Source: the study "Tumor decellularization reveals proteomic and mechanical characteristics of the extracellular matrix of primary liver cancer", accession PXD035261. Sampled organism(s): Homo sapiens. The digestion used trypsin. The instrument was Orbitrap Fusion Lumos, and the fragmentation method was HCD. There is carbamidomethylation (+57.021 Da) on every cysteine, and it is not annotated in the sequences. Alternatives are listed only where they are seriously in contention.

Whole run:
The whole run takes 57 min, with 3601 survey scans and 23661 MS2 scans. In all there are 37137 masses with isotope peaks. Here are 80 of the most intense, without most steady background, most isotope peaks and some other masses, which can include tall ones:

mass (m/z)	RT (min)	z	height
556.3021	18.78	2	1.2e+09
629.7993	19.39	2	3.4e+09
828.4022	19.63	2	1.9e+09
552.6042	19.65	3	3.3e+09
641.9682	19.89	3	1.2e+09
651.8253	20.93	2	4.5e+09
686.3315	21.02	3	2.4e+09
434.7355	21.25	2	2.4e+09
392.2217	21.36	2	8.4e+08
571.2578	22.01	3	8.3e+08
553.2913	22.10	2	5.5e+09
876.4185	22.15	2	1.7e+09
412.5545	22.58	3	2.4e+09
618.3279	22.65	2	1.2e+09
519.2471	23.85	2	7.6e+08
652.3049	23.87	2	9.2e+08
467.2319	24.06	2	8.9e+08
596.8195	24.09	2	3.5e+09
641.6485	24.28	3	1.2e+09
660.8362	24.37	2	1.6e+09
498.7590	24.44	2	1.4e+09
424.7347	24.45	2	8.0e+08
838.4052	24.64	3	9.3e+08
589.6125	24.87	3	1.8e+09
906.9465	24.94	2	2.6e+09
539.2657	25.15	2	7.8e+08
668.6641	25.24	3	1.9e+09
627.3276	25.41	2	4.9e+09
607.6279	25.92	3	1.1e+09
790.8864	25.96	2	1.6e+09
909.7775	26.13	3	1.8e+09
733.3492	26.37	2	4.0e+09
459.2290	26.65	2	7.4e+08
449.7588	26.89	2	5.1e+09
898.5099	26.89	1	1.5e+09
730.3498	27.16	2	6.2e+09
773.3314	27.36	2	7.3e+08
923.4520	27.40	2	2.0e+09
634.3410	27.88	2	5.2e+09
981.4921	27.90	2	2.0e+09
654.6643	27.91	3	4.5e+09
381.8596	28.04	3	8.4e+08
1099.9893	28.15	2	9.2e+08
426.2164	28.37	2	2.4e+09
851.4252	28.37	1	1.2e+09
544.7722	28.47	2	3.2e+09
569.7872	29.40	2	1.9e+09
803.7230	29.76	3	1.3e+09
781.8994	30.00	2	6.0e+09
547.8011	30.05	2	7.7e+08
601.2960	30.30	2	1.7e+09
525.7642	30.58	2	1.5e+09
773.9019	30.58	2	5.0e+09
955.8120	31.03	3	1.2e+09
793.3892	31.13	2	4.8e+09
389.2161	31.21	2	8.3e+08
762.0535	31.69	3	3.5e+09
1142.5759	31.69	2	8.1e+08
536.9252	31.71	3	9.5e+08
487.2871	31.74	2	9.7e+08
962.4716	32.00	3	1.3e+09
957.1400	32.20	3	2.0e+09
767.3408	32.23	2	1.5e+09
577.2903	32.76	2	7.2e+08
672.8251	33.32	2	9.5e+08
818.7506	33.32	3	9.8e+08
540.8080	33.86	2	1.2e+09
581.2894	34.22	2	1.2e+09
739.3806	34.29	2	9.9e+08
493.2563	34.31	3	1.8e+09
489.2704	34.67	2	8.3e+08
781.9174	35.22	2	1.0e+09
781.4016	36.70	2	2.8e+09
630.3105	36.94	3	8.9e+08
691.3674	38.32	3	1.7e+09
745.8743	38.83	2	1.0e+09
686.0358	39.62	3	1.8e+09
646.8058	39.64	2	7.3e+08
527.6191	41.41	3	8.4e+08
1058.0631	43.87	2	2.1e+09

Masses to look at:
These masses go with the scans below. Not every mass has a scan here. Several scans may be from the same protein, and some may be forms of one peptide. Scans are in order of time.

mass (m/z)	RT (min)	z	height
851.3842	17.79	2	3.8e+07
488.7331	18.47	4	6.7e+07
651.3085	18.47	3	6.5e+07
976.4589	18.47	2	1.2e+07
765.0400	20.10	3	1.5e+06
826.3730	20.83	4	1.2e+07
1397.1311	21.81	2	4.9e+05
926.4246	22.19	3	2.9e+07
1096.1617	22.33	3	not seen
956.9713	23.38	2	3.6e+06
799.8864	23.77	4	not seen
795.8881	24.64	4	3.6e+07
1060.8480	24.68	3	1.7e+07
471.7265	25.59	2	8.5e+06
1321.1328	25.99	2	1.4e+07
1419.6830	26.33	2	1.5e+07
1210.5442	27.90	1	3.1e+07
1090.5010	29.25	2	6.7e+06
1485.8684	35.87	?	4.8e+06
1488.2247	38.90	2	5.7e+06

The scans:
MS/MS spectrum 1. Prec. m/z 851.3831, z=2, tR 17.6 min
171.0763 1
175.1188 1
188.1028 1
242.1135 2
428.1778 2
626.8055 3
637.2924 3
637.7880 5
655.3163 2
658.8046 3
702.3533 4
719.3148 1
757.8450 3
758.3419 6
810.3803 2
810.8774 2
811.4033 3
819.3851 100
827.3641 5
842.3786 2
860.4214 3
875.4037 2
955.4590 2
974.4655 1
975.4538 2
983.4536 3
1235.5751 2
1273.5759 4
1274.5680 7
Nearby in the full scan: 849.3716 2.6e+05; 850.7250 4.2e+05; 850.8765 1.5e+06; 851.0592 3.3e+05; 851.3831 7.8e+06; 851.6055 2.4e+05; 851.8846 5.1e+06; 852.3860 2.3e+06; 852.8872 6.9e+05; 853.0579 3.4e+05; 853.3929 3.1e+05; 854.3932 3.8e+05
Ion assignments: 175.1188 (y1), 719.3148 (y7), 875.4037 (y9), 658.8046 (y13^2), 827.3641 (b9), 983.4536 (b11), 655.3163 (y7-CH4SO), 811.4033 (y9-CH4SO), 626.8055 (y13-CH4SO^2), 955.4590 (a11), 819.3851 (precursor-CH4SO^2), 842.3786 (precursor-H2O^2)
Likeliest peptide: GAAGEP[Oxidation]GRDGVP[Oxidation]GGP[Oxidation]GM[Oxidation]R
How sure: 35%
Source protein: Collagen alpha-1(III) chain (COL3A1, P02461), if the peptide is right

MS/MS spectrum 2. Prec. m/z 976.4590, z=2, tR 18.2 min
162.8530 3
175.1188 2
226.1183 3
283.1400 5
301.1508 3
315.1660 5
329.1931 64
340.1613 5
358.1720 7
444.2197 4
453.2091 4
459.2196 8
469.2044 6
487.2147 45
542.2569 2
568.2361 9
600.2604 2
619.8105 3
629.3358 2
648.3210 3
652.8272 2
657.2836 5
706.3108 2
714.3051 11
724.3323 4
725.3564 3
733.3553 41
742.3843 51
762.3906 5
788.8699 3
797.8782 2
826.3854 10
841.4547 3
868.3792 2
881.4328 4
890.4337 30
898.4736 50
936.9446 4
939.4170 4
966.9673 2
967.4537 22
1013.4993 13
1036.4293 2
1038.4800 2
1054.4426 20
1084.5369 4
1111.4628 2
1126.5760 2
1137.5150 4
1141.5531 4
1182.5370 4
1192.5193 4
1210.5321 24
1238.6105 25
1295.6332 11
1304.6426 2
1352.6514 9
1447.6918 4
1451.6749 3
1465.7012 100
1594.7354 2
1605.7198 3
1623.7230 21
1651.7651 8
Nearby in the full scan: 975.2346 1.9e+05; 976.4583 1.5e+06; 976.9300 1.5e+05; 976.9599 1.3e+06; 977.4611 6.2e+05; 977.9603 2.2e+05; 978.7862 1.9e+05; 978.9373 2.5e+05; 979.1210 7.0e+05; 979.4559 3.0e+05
Ion assignments: 175.1188 (y1), 329.1931 (y3), 444.2197 (y4), 629.3358 (y6), 742.3843 (y7), 841.4547 (y8), 898.4736 (y9), 1013.4993 (y10), 1084.5369 (y11), 1141.5531 (y12), 1238.6105 (y13), 619.8105 (y13^2), 1295.6332 (y14), 648.3210 (y14^2), 1352.6514 (y15), 1465.7012 (y16), 733.3553 (y16^2), 1594.7354 (y17), 797.8782 (y17^2), 1651.7651 (y18), 826.3854 (y18^2), 890.4337 (y19^2), 301.1508 (b3), 358.1720 (b4), 487.2147 (b5), 600.2604 (b6), 657.2836 (b7), 714.3051 (b8), 868.3792 (b10), 939.4170 (b11), 1054.4426 (b12), 1111.4628 (b13), 1210.5321 (b14), 1623.7230 (b18), 725.3564 (y7-NH3), 1447.6918 (y16-H2O), 788.8699 (y17-H2O^2), 283.1400 (b3-H2O), 340.1613 (b4-H2O), 469.2044 (b5-H2O), 1036.4293 (b12-H2O), 1192.5193 (b14-H2O), 1605.7198 (b18-H2O), 459.2196 (a5), 1182.5370 (a14), 967.4537 (precursor-H2O^2), 226.1183 (int. PGA), 315.1660 (int. KGE), 453.2091 (int. P[Oxidation]GGPGA)
Likeliest peptide: GDKGEP[Oxidation]GGPGADGVP[Oxidation]GKDGPR
How sure: 90%
Source protein: Collagen alpha-1(III) chain (COL3A1, P02461)

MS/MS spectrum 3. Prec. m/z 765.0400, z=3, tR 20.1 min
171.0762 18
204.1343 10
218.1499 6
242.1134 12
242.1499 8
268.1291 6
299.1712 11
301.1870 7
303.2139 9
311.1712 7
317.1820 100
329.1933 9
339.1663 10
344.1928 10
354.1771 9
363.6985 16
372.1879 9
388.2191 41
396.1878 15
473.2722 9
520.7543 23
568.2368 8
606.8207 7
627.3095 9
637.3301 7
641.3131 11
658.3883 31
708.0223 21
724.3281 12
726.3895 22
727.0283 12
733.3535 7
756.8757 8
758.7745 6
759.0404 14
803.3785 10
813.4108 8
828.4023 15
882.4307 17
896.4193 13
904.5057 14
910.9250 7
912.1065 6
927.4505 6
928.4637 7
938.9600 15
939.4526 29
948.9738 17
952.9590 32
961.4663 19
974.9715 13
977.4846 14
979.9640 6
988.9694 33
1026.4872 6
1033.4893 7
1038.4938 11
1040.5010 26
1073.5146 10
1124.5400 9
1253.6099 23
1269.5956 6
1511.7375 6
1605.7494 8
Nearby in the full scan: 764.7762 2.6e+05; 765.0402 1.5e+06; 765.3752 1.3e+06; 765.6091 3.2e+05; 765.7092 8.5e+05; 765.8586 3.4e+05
Ion assignments: 204.1343 (y2), 317.1820 (y3), 473.2722 (y5), 813.4108 (y9), 927.4505 (y11), 1040.5010 (y12), 520.7543 (y12^2), 961.4663 (y21^2), 1033.4893 (y23^2), 727.0283 (y24^3), 372.1879 (b5), 939.4526 (b11), 1253.6099 (b14), 627.3095 (b14^2), 910.9250 (b21^2), 988.9694 (b23^2), 299.1712 (y3-H2O), 952.9590 (y21-NH3^2), 354.1771 (b5-H2O), 979.9640 (b23-H2O^2), 344.1928 (a5), 759.0404 (precursor-H2O^3), 171.0762 (int. P[Oxidation]G), 268.1291 (int. P[Oxidation]GP)
Likeliest peptide: GGLGSP[Oxidation]GPKGDKGEP[Oxidation]GGPGADGVP[Oxidation]GK
How sure: 35%
Source protein: Collagen alpha-1(III) chain (COL3A1, P02461), if the peptide is right

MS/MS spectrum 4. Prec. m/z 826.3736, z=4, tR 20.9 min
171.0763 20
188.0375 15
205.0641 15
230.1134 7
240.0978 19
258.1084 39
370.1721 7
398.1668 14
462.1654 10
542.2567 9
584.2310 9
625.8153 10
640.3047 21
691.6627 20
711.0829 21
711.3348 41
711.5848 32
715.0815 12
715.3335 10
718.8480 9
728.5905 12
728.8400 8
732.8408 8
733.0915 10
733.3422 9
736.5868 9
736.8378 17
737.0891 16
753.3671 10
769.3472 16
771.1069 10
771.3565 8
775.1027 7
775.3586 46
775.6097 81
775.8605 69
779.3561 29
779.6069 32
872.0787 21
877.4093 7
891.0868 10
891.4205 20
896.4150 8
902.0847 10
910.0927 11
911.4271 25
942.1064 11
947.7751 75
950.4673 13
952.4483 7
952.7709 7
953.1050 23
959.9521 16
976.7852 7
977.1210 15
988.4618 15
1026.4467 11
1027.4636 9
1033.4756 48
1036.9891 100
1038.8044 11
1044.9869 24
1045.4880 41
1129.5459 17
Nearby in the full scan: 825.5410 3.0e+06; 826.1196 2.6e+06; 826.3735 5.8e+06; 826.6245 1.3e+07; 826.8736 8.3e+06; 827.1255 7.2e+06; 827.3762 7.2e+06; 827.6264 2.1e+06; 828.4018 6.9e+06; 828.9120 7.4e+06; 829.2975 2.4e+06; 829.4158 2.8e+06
Ion assignments: 950.4673 (y10), 625.8153 (y13^2), 718.8480 (y15^2), 911.4271 (y19^2), 959.9521 (y20^2), 640.3047 (y20^3), 988.4618 (y21^2), 1036.9891 (y22^2), 691.6627 (y22^3), 1129.5459 (y24^2), 753.3671 (y24^3), 872.0787 (y28^3), 891.0868 (y29^3), 910.0927 (y30^3), 947.7751 (y31^3), 976.7852 (y32^3), 1033.4756 (y34^3), 775.3586 (y34^4), 205.0641 (b2), 462.1654 (b5), 398.1668 (b5-CH4SO), 240.0978 (int. P[Oxidation]GS-H2O), 258.1084 (int. P[Oxidation]GS), 542.2567 (int. PGSDGK), 775.6097 (y34^4 isotope), 775.8605 (y34^4 2nd isotope), 891.4205 (y29^3 isotope), 977.1210 (y32^3 isotope)
Likeliest peptide: GM[Oxidation]P[Oxidation]GSP[Oxidation]GGPGSDGKPGPP[Oxidation]GSQGESGRP[Oxidation]GPP[Oxidation]GPSGPR
How sure: 15%
Runners-up: GM[Oxidation]P[Oxidation]GSPGGP[Oxidation]GSDGKPGPP[Oxidation]GSQGESGRP[Oxidation]GPP[Oxidation]GPSGPR (15%)
Source protein: Collagen alpha-1(III) chain (COL3A1, P02461), if the peptide is right

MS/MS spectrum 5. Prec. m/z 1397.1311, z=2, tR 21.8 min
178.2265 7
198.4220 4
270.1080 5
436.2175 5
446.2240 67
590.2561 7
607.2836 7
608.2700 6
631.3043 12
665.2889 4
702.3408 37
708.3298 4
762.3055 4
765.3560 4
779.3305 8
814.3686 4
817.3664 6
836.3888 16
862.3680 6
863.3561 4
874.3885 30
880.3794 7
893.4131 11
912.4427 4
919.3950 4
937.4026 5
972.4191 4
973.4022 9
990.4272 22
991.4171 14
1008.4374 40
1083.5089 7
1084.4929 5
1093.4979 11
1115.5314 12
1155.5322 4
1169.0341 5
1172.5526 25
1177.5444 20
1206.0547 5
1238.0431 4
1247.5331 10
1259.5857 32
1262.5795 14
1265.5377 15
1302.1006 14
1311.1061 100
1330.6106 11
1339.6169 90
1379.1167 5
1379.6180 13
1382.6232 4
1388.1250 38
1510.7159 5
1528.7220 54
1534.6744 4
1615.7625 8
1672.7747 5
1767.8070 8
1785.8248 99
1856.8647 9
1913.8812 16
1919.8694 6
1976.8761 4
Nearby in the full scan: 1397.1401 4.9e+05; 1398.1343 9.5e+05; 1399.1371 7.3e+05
Ion assignments: 446.2240 (y4), 631.3043 (y6), 702.3408 (y7), 817.3664 (y8), 874.3885 (y9), 1115.5314 (y11), 1172.5526 (y12), 1259.5857 (y13), 1528.7220 (y16), 1615.7625 (y17), 1672.7747 (y18), 1785.8248 (y19), 893.4131 (y19^2), 1856.8647 (y20), 1913.8812 (y21), 1093.4979 (y24^2), 1177.5444 (y26^2), 1206.0547 (y27^2), 1262.5795 (y28^2), 1311.1061 (y29^2), 1339.6169 (y30^2), 270.1080 (b3), 608.2700 (b7), 665.2889 (b8), 779.3305 (b9), 880.3794 (b10), 937.4026 (b11), 1008.4374 (b12), 1265.5377 (b15), 1534.6744 (b18), 1919.8694 (b22), 1976.8761 (b23), 1155.5322 (y12-NH3), 1510.7159 (y16-H2O), 1767.8070 (y19-H2O), 1084.4929 (y24-H2O^2), 1169.0341 (y26-NH3^2), 1302.1006 (y29-H2O^2), 1330.6106 (y30-H2O^2), 590.2561 (b7-H2O), 762.3055 (b9-NH3), 862.3680 (b10-H2O), 863.3561 (b10-NH3), 919.3950 (b11-H2O), 990.4272 (b12-H2O), 991.4171 (b12-NH3), 1247.5331 (b15-H2O), 1388.1250 (precursor-H2O^2), 436.2175 (int. PP[Oxidation]GPA)
Likeliest peptide: DGPP[Oxidation]GPAGNTGAP[Oxidation]GSP[Oxidation]GVSGP[Oxidation]KGDAGQP[Oxidation]GEK
How sure: 75%
Source protein: Collagen alpha-1(III) chain (COL3A1, P02461), if the peptide is right

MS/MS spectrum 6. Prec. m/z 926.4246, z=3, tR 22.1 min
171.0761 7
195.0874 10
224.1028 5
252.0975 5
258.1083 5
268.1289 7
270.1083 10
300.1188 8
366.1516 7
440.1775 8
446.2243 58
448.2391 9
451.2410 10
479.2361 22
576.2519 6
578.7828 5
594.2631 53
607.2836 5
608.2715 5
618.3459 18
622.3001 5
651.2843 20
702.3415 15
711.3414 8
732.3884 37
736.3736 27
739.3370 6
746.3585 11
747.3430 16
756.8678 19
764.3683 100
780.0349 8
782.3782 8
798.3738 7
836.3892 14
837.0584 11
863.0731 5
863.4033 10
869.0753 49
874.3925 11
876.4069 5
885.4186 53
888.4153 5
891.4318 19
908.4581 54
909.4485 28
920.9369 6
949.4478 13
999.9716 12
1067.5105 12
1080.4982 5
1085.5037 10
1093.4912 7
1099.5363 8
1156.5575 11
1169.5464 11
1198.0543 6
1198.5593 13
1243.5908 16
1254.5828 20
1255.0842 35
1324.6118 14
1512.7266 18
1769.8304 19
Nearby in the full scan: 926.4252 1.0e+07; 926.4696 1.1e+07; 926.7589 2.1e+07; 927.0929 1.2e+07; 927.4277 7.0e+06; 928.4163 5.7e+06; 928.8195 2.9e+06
Ion assignments: 446.2243 (y4), 702.3415 (y7), 874.3925 (y9), 1099.5363 (y11), 1156.5575 (y12), 578.7828 (y12^2), 1243.5908 (y13), 622.3001 (y13^2), 1512.7266 (y16), 756.8678 (y16^2), 1769.8304 (y19), 885.4186 (y19^2), 920.9369 (y20^2), 949.4478 (y21^2), 999.9716 (y22^2), 1085.5037 (y24^2), 1169.5464 (y26^2), 1198.0543 (y27^2), 1254.5828 (y28^2), 869.0753 (y29^3), 270.1083 (b3), 440.1775 (b5), 608.2715 (b7), 876.4069 (y19-H2O^2), 252.0975 (b3-H2O), 1093.4912 (b26-H2O^2), 258.1083 (int. P[Oxidation]GS), 268.1289 (int. GPP[Oxidation]), 300.1188 (int. P[Oxidation]GE), 1198.5593 (y27^2 isotope), 1255.0842 (y28^2 isotope)
Likeliest peptide: DGPP[Oxidation]GPAGNTGAP[Oxidation]GSP[Oxidation]GVSGPKGDAGQP[Oxidation]GEK
How sure: 75%
Source protein: Collagen alpha-1(III) chain (COL3A1, P02461), if the peptide is right

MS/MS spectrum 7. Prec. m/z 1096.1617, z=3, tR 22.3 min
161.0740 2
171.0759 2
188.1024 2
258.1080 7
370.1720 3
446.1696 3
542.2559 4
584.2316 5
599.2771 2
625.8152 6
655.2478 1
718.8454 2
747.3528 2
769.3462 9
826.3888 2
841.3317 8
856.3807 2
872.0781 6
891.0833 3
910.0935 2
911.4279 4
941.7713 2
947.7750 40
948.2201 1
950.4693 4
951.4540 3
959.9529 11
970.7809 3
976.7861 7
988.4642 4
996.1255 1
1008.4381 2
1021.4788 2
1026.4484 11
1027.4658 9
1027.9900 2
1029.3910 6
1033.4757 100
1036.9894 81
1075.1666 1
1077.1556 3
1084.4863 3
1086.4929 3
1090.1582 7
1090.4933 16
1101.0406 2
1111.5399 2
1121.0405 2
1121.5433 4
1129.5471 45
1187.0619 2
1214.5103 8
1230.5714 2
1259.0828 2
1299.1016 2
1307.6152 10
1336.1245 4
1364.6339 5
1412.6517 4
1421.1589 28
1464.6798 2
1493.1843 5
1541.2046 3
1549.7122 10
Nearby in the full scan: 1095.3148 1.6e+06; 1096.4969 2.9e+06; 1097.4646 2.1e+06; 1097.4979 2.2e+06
Ion assignments: 950.4693 (y10), 625.8152 (y13^2), 718.8454 (y15^2), 826.3888 (y17^2), 911.4279 (y19^2), 959.9529 (y20^2), 988.4642 (y21^2), 1036.9894 (y22^2), 1101.0406 (y23^2), 1129.5471 (y24^2), 1187.0619 (y25^2), 1230.5714 (y26^2), 1259.0828 (y27^2), 1307.6152 (y28^2), 1336.1245 (y29^2), 1364.6339 (y30^2), 1421.1589 (y31^2), 1464.6798 (y32^2), 1493.1843 (y33^2), 1549.7122 (y34^2), 1033.4757 (y34^3), 1077.1556 (y35^3), 446.1696 (b5), 1029.3910 (b12), 1214.5103 (b14), 1027.9900 (y22-H2O^2), 1121.0405 (y24-NH3^2), 1299.1016 (y28-NH3^2), 1412.6517 (y31-NH3^2), 1541.2046 (y34-NH3^2), 655.2478 (b8-H2O), 161.0740 (a2), 1090.1582 (precursor-H2O^3), 1090.4933 (precursor-NH3^3), 171.0759 (int. P[Oxidation]G), 258.1080 (int. P[Oxidation]GS), 542.2559 (int. PGSDGK), 1121.5433 (y24-NH3^2 isotope)
Likeliest peptide: GMP[Oxidation]GSP[Oxidation]GGPGSDGKPGPP[Oxidation]GSQGESGRP[Oxidation]GPP[Oxidation]GPSGPR
How sure: 60%
Source protein: Collagen alpha-1(III) chain (COL3A1, P02461), if the peptide is right

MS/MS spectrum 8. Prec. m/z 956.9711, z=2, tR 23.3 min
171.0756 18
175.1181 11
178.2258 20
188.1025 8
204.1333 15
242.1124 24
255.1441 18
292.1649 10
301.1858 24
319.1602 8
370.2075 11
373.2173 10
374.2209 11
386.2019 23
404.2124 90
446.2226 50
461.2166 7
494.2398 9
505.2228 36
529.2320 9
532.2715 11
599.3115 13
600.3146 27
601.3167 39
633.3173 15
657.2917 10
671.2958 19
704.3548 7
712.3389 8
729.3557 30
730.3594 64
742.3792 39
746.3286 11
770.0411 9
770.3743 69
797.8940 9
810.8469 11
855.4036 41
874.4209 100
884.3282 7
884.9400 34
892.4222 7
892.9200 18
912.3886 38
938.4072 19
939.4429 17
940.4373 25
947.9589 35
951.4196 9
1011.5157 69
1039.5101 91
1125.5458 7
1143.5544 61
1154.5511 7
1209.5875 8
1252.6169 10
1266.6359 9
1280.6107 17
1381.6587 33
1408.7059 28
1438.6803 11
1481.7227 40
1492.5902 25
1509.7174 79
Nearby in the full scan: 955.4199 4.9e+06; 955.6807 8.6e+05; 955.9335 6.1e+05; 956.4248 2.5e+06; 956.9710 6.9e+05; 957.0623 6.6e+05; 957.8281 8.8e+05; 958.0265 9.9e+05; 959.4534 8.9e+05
Ion assignments: 204.1333 (y2), 319.1602 (y3), 505.2228 (y5), 633.3173 (y6), 704.3548 (y7), 874.4209 (y9), 1143.5544 (y12), 529.2320 (b5), 657.2917 (b7), 770.3743 (b8), 940.4373 (b10), 1039.5101 (b11), 1209.5875 (b13), 1280.6107 (b14), 1408.7059 (b15), 797.8940 (b17^2), 855.4036 (b18^2), 1125.5458 (y12-H2O), 742.3792 (a8), 1011.5157 (a11), 1252.6169 (a14), 947.9589 (precursor-H2O^2), 242.1124 (int. P[Oxidation]GA), 370.2075 (int. P[Oxidation]GAK), 386.2019 (int. AKGE)
Likeliest peptide: GERGEAGIP[Oxidation]GVP[Oxidation]GAKGEDGK
How sure: 75%
Source protein: Collagen alpha-1(III) chain (COL3A1, P02461), if the peptide is right

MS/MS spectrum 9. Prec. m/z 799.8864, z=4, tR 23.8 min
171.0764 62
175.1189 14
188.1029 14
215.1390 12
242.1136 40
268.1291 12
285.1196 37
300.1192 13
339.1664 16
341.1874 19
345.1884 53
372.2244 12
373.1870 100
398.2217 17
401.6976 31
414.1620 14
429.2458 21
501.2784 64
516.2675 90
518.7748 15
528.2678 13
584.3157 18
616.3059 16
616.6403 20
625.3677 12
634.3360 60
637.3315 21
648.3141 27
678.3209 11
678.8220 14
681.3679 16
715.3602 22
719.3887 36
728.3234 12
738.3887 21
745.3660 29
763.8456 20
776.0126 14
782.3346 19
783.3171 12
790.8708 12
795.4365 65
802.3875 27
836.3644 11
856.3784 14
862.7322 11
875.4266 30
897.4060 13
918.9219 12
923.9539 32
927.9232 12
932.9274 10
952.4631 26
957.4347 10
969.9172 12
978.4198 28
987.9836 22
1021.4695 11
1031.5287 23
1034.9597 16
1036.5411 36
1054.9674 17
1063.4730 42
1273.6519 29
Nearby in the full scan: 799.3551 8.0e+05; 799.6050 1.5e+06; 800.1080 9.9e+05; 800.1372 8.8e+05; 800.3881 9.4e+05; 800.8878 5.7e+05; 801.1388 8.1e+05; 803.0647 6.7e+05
Ion assignments: 175.1189 (y1), 875.4266 (y19^2), 923.9539 (y20^2), 616.3059 (y20^3), 952.4631 (y21^2), 987.9836 (y22^2), 242.1136 (b3), 856.3784 (b10), 782.3346 (b9-NH3), 957.4347 (b23-H2O^2), 1021.4695 (b25-H2O^2), 616.6403 (y20^3 isotope)
Likeliest peptide: GAP[Oxidation]GEKGEGGPP[Oxidation]GVAGPP[Oxidation]GGSGP[Oxidation]AGPP[Oxidation]GPQGVKGER
How sure: 10%
Runners-up: GAP[Oxidation]GEKGEGGPP[Oxidation]GVAGPP[Oxidation]GGSGPAGP[Oxidation]P[Oxidation]GPQGVKGER (10%); GAP[Oxidation]GEKGEGGPP[Oxidation]GVAGPP[Oxidation]GGSGPAGPP[Oxidation]GP[Oxidation]QGVKGER (10%)
Source protein: Collagen alpha-1(III) chain (COL3A1, P02461), if the peptide is right

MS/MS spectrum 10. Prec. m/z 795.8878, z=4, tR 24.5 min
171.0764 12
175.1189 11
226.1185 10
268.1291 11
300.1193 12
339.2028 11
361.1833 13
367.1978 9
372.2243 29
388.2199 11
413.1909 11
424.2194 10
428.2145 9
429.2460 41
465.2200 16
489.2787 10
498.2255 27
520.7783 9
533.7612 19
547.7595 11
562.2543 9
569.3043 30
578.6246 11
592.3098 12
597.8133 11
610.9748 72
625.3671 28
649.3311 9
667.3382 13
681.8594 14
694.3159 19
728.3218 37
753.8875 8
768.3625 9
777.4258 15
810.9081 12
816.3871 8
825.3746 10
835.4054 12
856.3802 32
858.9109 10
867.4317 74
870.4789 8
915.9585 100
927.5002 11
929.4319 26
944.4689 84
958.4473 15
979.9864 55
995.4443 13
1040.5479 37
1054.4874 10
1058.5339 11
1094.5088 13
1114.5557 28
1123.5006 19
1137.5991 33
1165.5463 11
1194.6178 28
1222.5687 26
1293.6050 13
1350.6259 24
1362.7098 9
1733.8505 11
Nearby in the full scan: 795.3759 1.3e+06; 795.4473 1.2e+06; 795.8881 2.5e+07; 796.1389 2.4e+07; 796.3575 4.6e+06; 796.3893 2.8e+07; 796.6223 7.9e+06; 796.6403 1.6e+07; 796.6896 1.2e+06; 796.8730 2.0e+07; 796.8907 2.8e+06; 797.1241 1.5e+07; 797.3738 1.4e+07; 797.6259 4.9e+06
Ion assignments: 175.1189 (y1), 361.1833 (y3), 489.2787 (y4), 870.4789 (y8), 927.5002 (y9), 1040.5479 (y10), 520.7783 (y10^2), 1137.5991 (y11), 569.3043 (y11^2), 1194.6178 (y12), 597.8133 (y12^2), 1362.7098 (y14), 681.8594 (y14^2), 753.8875 (y16^2), 810.9081 (y18^2), 1733.8505 (y19), 867.4317 (y19^2), 578.6246 (y19^3), 915.9585 (y20^2), 610.9748 (y20^3), 944.4689 (y21^2), 979.9864 (y22^2), 1114.5557 (y25^2), 856.3802 (b10), 1123.5006 (b13), 562.2543 (b13^2), 1222.5687 (b14), 1293.6050 (b15), 1350.6259 (b16), 958.4473 (b23^2), 858.9109 (y19-NH3^2), 171.0764 (int. P[Oxidation]G), 226.1185 (int. PQ), 268.1291 (int. GPP[Oxidation]), 300.1193 (int. P[Oxidation]GE), 367.1978 (int. PP[Oxidation]GV), 428.2145 (int. P[Oxidation]GEK)
Likeliest peptide: GAP[Oxidation]GEKGEGGPP[Oxidation]GVAGPP[Oxidation]GGSGPAGPP[Oxidation]GPQGVKGER
How sure: 55%
Source protein: Collagen alpha-1(III) chain (COL3A1, P02461), if the peptide is right

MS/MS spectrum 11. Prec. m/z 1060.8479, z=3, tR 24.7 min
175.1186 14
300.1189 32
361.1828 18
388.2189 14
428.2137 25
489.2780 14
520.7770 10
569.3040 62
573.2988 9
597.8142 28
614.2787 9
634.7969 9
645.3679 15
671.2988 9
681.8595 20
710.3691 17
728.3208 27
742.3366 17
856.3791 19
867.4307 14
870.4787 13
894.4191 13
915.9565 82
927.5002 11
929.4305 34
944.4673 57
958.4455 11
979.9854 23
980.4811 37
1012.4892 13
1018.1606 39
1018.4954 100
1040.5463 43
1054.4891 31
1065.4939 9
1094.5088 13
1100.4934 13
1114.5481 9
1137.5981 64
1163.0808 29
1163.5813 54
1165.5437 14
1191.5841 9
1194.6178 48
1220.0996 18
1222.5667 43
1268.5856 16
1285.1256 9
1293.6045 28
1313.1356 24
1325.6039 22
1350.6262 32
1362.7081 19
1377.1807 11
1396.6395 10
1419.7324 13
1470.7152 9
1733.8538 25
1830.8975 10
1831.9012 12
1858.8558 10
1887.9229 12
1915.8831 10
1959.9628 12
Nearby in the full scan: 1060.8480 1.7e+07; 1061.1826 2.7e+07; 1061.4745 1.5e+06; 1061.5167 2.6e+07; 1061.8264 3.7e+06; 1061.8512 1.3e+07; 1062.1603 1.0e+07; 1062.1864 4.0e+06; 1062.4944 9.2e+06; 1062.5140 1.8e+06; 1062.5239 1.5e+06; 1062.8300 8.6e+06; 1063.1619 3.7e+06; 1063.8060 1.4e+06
Ion assignments: 175.1186 (y1), 361.1828 (y3), 489.2780 (y4), 645.3679 (y6), 870.4787 (y8), 927.5002 (y9), 1040.5463 (y10), 520.7770 (y10^2), 1137.5981 (y11), 569.3040 (y11^2), 1194.6178 (y12), 597.8142 (y12^2), 1362.7081 (y14), 681.8595 (y14^2), 1419.7324 (y15), 710.3691 (y15^2), 1733.8538 (y19), 867.4307 (y19^2), 1830.8975 (y20), 915.9565 (y20^2), 1887.9229 (y21), 944.4673 (y21^2), 979.9854 (y22^2), 1114.5481 (y25^2), 1163.0808 (y26^2), 1191.5841 (y27^2), 1220.0996 (y28^2), 1313.1356 (y30^2), 1377.1807 (y31^2), 980.4811 (y33^3), 1018.1606 (y34^3), 742.3366 (b8), 856.3791 (b10), 1222.5667 (b14), 1293.6045 (b15), 1350.6262 (b16), 1915.8831 (b23), 958.4455 (b23^2), 1268.5856 (b30^2), 300.1189 (int. P[Oxidation]GE), 428.2137 (int. P[Oxidation]GEK), 614.2787 (int. P[Oxidation]GEKGE), 1018.4954 (y34^3 isotope), 1163.5813 (y26^2 isotope), 1831.9012 (y20 isotope)
Likeliest peptide: GAP[Oxidation]GEKGEGGPP[Oxidation]GVAGPP[Oxidation]GGSGPAGPP[Oxidation]GPQGVKGER
How sure: 65%
Source protein: Collagen alpha-1(III) chain (COL3A1, P02461), if the peptide is right

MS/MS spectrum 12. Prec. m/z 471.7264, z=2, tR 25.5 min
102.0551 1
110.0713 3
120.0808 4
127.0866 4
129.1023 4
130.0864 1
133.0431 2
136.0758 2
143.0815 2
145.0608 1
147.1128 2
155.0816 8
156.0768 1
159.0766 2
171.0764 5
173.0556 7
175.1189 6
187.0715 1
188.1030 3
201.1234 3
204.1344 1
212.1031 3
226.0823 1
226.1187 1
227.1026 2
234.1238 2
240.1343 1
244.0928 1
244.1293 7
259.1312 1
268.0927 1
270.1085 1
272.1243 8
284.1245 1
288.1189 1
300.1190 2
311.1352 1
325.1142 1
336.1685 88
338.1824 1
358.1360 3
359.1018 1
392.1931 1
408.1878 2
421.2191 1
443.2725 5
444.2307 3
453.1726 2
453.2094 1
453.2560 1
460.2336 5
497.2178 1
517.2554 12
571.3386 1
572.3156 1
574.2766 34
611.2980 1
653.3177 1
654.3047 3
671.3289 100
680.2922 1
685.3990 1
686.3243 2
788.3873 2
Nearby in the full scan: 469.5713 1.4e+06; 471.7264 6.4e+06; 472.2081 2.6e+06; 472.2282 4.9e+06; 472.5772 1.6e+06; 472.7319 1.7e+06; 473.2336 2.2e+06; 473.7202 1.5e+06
Ion assignments: 175.1189 (y1), 460.2336 (y4), 517.2554 (y5), 259.1312 (y5^2), 574.2766 (y6), 671.3289 (y7), 336.1685 (y7^2), 173.0556 (b2), 272.1243 (b3), 654.3047 (y7-NH3), 408.1878 (b5-H2O), 145.0608 (a2), 244.1293 (a3), 127.0866 (int. PG-CO), 155.0816 (int. PG), 212.1031 (int. PGG), 497.2178 (int. PGGPGM)
Likeliest peptide: DGVPGGPGMR
How sure: 99%
Source protein: Collagen alpha-1(III) chain (COL3A1, P02461)

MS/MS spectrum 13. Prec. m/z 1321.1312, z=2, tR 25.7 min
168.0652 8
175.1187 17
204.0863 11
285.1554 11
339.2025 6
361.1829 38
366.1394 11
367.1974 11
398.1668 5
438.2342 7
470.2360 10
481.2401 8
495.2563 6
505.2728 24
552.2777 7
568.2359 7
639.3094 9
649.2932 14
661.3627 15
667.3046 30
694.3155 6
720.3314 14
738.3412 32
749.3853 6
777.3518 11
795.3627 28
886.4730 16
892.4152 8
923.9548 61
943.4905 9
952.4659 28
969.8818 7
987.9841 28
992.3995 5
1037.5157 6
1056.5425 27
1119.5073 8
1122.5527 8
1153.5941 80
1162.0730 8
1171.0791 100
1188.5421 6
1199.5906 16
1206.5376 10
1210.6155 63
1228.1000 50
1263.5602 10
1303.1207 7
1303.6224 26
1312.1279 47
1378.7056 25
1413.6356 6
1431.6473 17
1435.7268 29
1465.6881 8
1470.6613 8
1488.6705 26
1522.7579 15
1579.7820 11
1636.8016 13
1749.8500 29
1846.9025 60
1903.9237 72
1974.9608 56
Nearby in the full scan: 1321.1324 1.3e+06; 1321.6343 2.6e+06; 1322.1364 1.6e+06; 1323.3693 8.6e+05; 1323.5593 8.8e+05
Ion assignments: no assignments
Likeliest peptide: no reliable match

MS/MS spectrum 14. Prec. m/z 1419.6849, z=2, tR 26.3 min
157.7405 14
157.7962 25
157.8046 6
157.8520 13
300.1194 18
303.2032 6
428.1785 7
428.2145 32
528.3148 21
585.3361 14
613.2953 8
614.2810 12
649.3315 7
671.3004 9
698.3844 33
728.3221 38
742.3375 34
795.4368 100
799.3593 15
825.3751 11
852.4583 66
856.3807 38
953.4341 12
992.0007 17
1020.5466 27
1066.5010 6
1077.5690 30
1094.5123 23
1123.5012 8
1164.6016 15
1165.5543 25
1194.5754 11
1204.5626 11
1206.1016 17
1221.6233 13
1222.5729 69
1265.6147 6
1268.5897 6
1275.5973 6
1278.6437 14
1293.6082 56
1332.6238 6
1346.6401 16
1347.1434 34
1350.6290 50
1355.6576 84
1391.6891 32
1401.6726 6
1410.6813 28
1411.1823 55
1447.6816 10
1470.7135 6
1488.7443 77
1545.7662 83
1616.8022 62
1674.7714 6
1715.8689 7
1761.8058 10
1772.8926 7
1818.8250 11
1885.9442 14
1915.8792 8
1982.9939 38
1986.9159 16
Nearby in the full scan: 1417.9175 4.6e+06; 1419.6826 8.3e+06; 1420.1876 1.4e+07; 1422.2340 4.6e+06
Ion assignments: 303.2032 (y3), 528.3148 (y5), 585.3361 (y6), 698.3844 (y7), 795.4368 (y8), 852.4583 (y9), 1020.5466 (y11), 1077.5690 (y12), 1164.6016 (y13), 1221.6233 (y14), 1278.6437 (y15), 1391.6891 (y16), 1488.7443 (y17), 1545.7662 (y18), 1616.8022 (y19), 1715.8689 (y20), 1772.8926 (y21), 1885.9442 (y22), 1982.9939 (y23), 992.0007 (y23^2), 1206.1016 (y28^2), 1355.6576 (y31^2), 428.1785 (b5), 613.2953 (b7), 742.3375 (b8), 799.3593 (b9), 856.3807 (b10), 953.4341 (b11), 1123.5012 (b13), 1222.5729 (b14), 1293.6082 (b15), 1350.6290 (b16), 1447.6816 (b17), 1674.7714 (b20), 1761.8058 (b21), 1818.8250 (b22), 1915.8792 (b23), 1986.9159 (b24), 1204.5626 (b29^2), 1268.5897 (b30^2), 1346.6401 (b32^2), 1347.1434 (y31-NH3^2), 1275.5973 (b15-H2O), 1332.6238 (b16-H2O), 1194.5754 (a14), 1265.6147 (a15), 1410.6813 (precursor-H2O^2), 1411.1823 (precursor-NH3^2), 300.1194 (int. P[Oxidation]GE), 428.2145 (int. P[Oxidation]GEK), 614.2810 (int. P[Oxidation]GEKGE)
Likeliest peptide: GAP[Oxidation]GEKGEGGPP[Oxidation]GVAGPP[Oxidation]GGSGPAGPP[Oxidation]GPQGVK
How sure: 70%
Source protein: Collagen alpha-1(III) chain (COL3A1, P02461), if the peptide is right

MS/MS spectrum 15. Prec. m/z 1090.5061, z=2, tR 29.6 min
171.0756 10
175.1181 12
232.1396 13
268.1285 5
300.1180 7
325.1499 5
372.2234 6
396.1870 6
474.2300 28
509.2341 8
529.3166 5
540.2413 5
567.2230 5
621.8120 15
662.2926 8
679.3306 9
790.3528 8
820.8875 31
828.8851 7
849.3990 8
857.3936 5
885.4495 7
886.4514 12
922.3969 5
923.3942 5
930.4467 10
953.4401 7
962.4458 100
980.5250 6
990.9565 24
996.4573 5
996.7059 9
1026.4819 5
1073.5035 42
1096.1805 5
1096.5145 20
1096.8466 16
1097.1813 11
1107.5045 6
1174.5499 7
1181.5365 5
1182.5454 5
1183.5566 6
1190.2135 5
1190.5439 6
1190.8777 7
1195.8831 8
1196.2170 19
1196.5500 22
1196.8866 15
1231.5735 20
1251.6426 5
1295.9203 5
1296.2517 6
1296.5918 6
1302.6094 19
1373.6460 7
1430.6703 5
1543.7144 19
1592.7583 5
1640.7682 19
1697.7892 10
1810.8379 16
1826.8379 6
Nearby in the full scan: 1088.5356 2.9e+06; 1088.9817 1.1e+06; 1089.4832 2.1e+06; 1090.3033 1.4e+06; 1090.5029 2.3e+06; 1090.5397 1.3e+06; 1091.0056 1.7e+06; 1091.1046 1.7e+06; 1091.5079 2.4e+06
Ion assignments: 175.1181 (y1), 474.2300 (y4), 662.2926 (y6), 790.3528 (y7), 1073.5035 (y10), 1174.5499 (y11), 1231.5735 (y12), 1302.6094 (y13), 1373.6460 (y14), 1430.6703 (y15), 1543.7144 (y16), 1640.7682 (y17), 820.8875 (y17^2), 1697.7892 (y18), 849.3990 (y18^2), 1810.8379 (y19), 962.4458 (y20^2), 990.9565 (y21^2), 1026.4819 (y22^2), 540.2413 (b7), 1107.5045 (b14), 953.4401 (y20-H2O^2), 171.0756 (int. GP[Oxidation]), 268.1285 (int. P[Oxidation]GP), 300.1180 (int. P[Oxidation]GE), 325.1499 (int. GPP[Oxidation]G), 509.2341 (int. P[Oxidation]GPP[Oxidation]GA)
Likeliest peptide: GAAGP[Oxidation]P[Oxidation]GPP[Oxidation]GAAGTP[Oxidation]GLQGMP[Oxidation]GER
How sure: 75%
Source protein: Collagen alpha-1(III) chain (COL3A1, P02461), if the peptide is right

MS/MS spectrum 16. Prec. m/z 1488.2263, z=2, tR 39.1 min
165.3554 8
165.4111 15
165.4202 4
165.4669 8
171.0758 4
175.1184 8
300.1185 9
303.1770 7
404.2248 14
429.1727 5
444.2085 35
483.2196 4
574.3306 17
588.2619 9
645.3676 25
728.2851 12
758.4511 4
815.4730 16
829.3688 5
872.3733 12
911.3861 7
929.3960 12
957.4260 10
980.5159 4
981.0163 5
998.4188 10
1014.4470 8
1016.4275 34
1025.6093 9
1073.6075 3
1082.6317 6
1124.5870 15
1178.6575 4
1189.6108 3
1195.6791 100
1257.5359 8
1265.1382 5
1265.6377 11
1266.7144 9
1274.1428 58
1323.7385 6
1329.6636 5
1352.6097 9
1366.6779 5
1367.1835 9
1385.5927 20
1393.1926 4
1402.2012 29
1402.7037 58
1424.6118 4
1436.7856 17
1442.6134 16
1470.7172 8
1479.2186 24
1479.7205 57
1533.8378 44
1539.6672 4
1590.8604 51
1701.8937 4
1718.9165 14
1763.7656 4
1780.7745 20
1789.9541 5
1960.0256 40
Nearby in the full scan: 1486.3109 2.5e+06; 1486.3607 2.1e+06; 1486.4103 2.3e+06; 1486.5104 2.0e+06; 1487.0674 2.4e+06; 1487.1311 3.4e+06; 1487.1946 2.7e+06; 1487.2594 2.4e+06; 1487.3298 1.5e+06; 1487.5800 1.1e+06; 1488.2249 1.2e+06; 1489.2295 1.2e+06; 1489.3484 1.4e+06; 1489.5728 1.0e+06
Ion assignments: no assignments
Likeliest peptide: not identified

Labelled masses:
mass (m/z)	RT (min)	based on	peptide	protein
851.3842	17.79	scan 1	GAAGEP[Oxidation]GRDGVP[Oxidation]GGP[Oxidation]GM[Oxidation]R (only a guess)	COL3A1, if the peptide is right
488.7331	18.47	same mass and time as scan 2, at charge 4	GDKGEP[Oxidation]GGPGADGVP[Oxidation]GKDGPR	COL3A1
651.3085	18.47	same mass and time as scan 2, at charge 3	GDKGEP[Oxidation]GGPGADGVP[Oxidation]GKDGPR	COL3A1
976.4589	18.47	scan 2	GDKGEP[Oxidation]GGPGADGVP[Oxidation]GKDGPR	COL3A1
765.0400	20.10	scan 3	GGLGSP[Oxidation]GPKGDKGEP[Oxidation]GGPGADGVP[Oxidation]GK (only a guess)	COL3A1, if the peptide is right
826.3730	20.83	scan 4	GM[Oxidation]P[Oxidation]GSP[Oxidation]GGPGSDGKPGPP[Oxidation]GSQGESGRP[Oxidation]GPP[Oxidation]GPSGPR (only a guess)	COL3A1, if the peptide is right
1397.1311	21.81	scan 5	DGPP[Oxidation]GPAGNTGAP[Oxidation]GSP[Oxidation]GVSGP[Oxidation]KGDAGQP[Oxidation]GEK (uncertain)	COL3A1, if the peptide is right
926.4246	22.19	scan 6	DGPP[Oxidation]GPAGNTGAP[Oxidation]GSP[Oxidation]GVSGPKGDAGQP[Oxidation]GEK (uncertain)	COL3A1, if the peptide is right
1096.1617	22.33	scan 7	GMP[Oxidation]GSP[Oxidation]GGPGSDGKPGPP[Oxidation]GSQGESGRP[Oxidation]GPP[Oxidation]GPSGPR (uncertain)	COL3A1, if the peptide is right
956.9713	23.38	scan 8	GERGEAGIP[Oxidation]GVP[Oxidation]GAKGEDGK (uncertain)	COL3A1, if the peptide is right
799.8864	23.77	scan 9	GAP[Oxidation]GEKGEGGPP[Oxidation]GVAGPP[Oxidation]GGSGP[Oxidation]AGPP[Oxidation]GPQGVKGER (only a guess)	COL3A1, if the peptide is right
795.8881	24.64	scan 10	GAP[Oxidation]GEKGEGGPP[Oxidation]GVAGPP[Oxidation]GGSGPAGPP[Oxidation]GPQGVKGER (uncertain)	COL3A1, if the peptide is right
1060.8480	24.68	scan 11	GAP[Oxidation]GEKGEGGPP[Oxidation]GVAGPP[Oxidation]GGSGPAGPP[Oxidation]GPQGVKGER (uncertain)	COL3A1, if the peptide is right
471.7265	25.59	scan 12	DGVPGGPGMR	COL3A1
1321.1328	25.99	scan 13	not assigned	-
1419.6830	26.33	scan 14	GAP[Oxidation]GEKGEGGPP[Oxidation]GVAGPP[Oxidation]GGSGPAGPP[Oxidation]GPQGVK (uncertain)	COL3A1, if the peptide is right
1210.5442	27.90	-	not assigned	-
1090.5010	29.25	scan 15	GAAGP[Oxidation]P[Oxidation]GPP[Oxidation]GAAGTP[Oxidation]GLQGMP[Oxidation]GER (uncertain)	COL3A1, if the peptide is right
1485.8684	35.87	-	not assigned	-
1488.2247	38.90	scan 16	not assigned	-

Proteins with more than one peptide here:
- Scans 2 and 12: 2 peptides of Collagen alpha-1(III) chain (COL3A1, P02461). These scans cover residues 527-536 and 741-761 of its 1466 residues. Scans 1, 3, 4, 5, 6, 7, 8, 9, 10, 11, 14 and 15 may belong here too.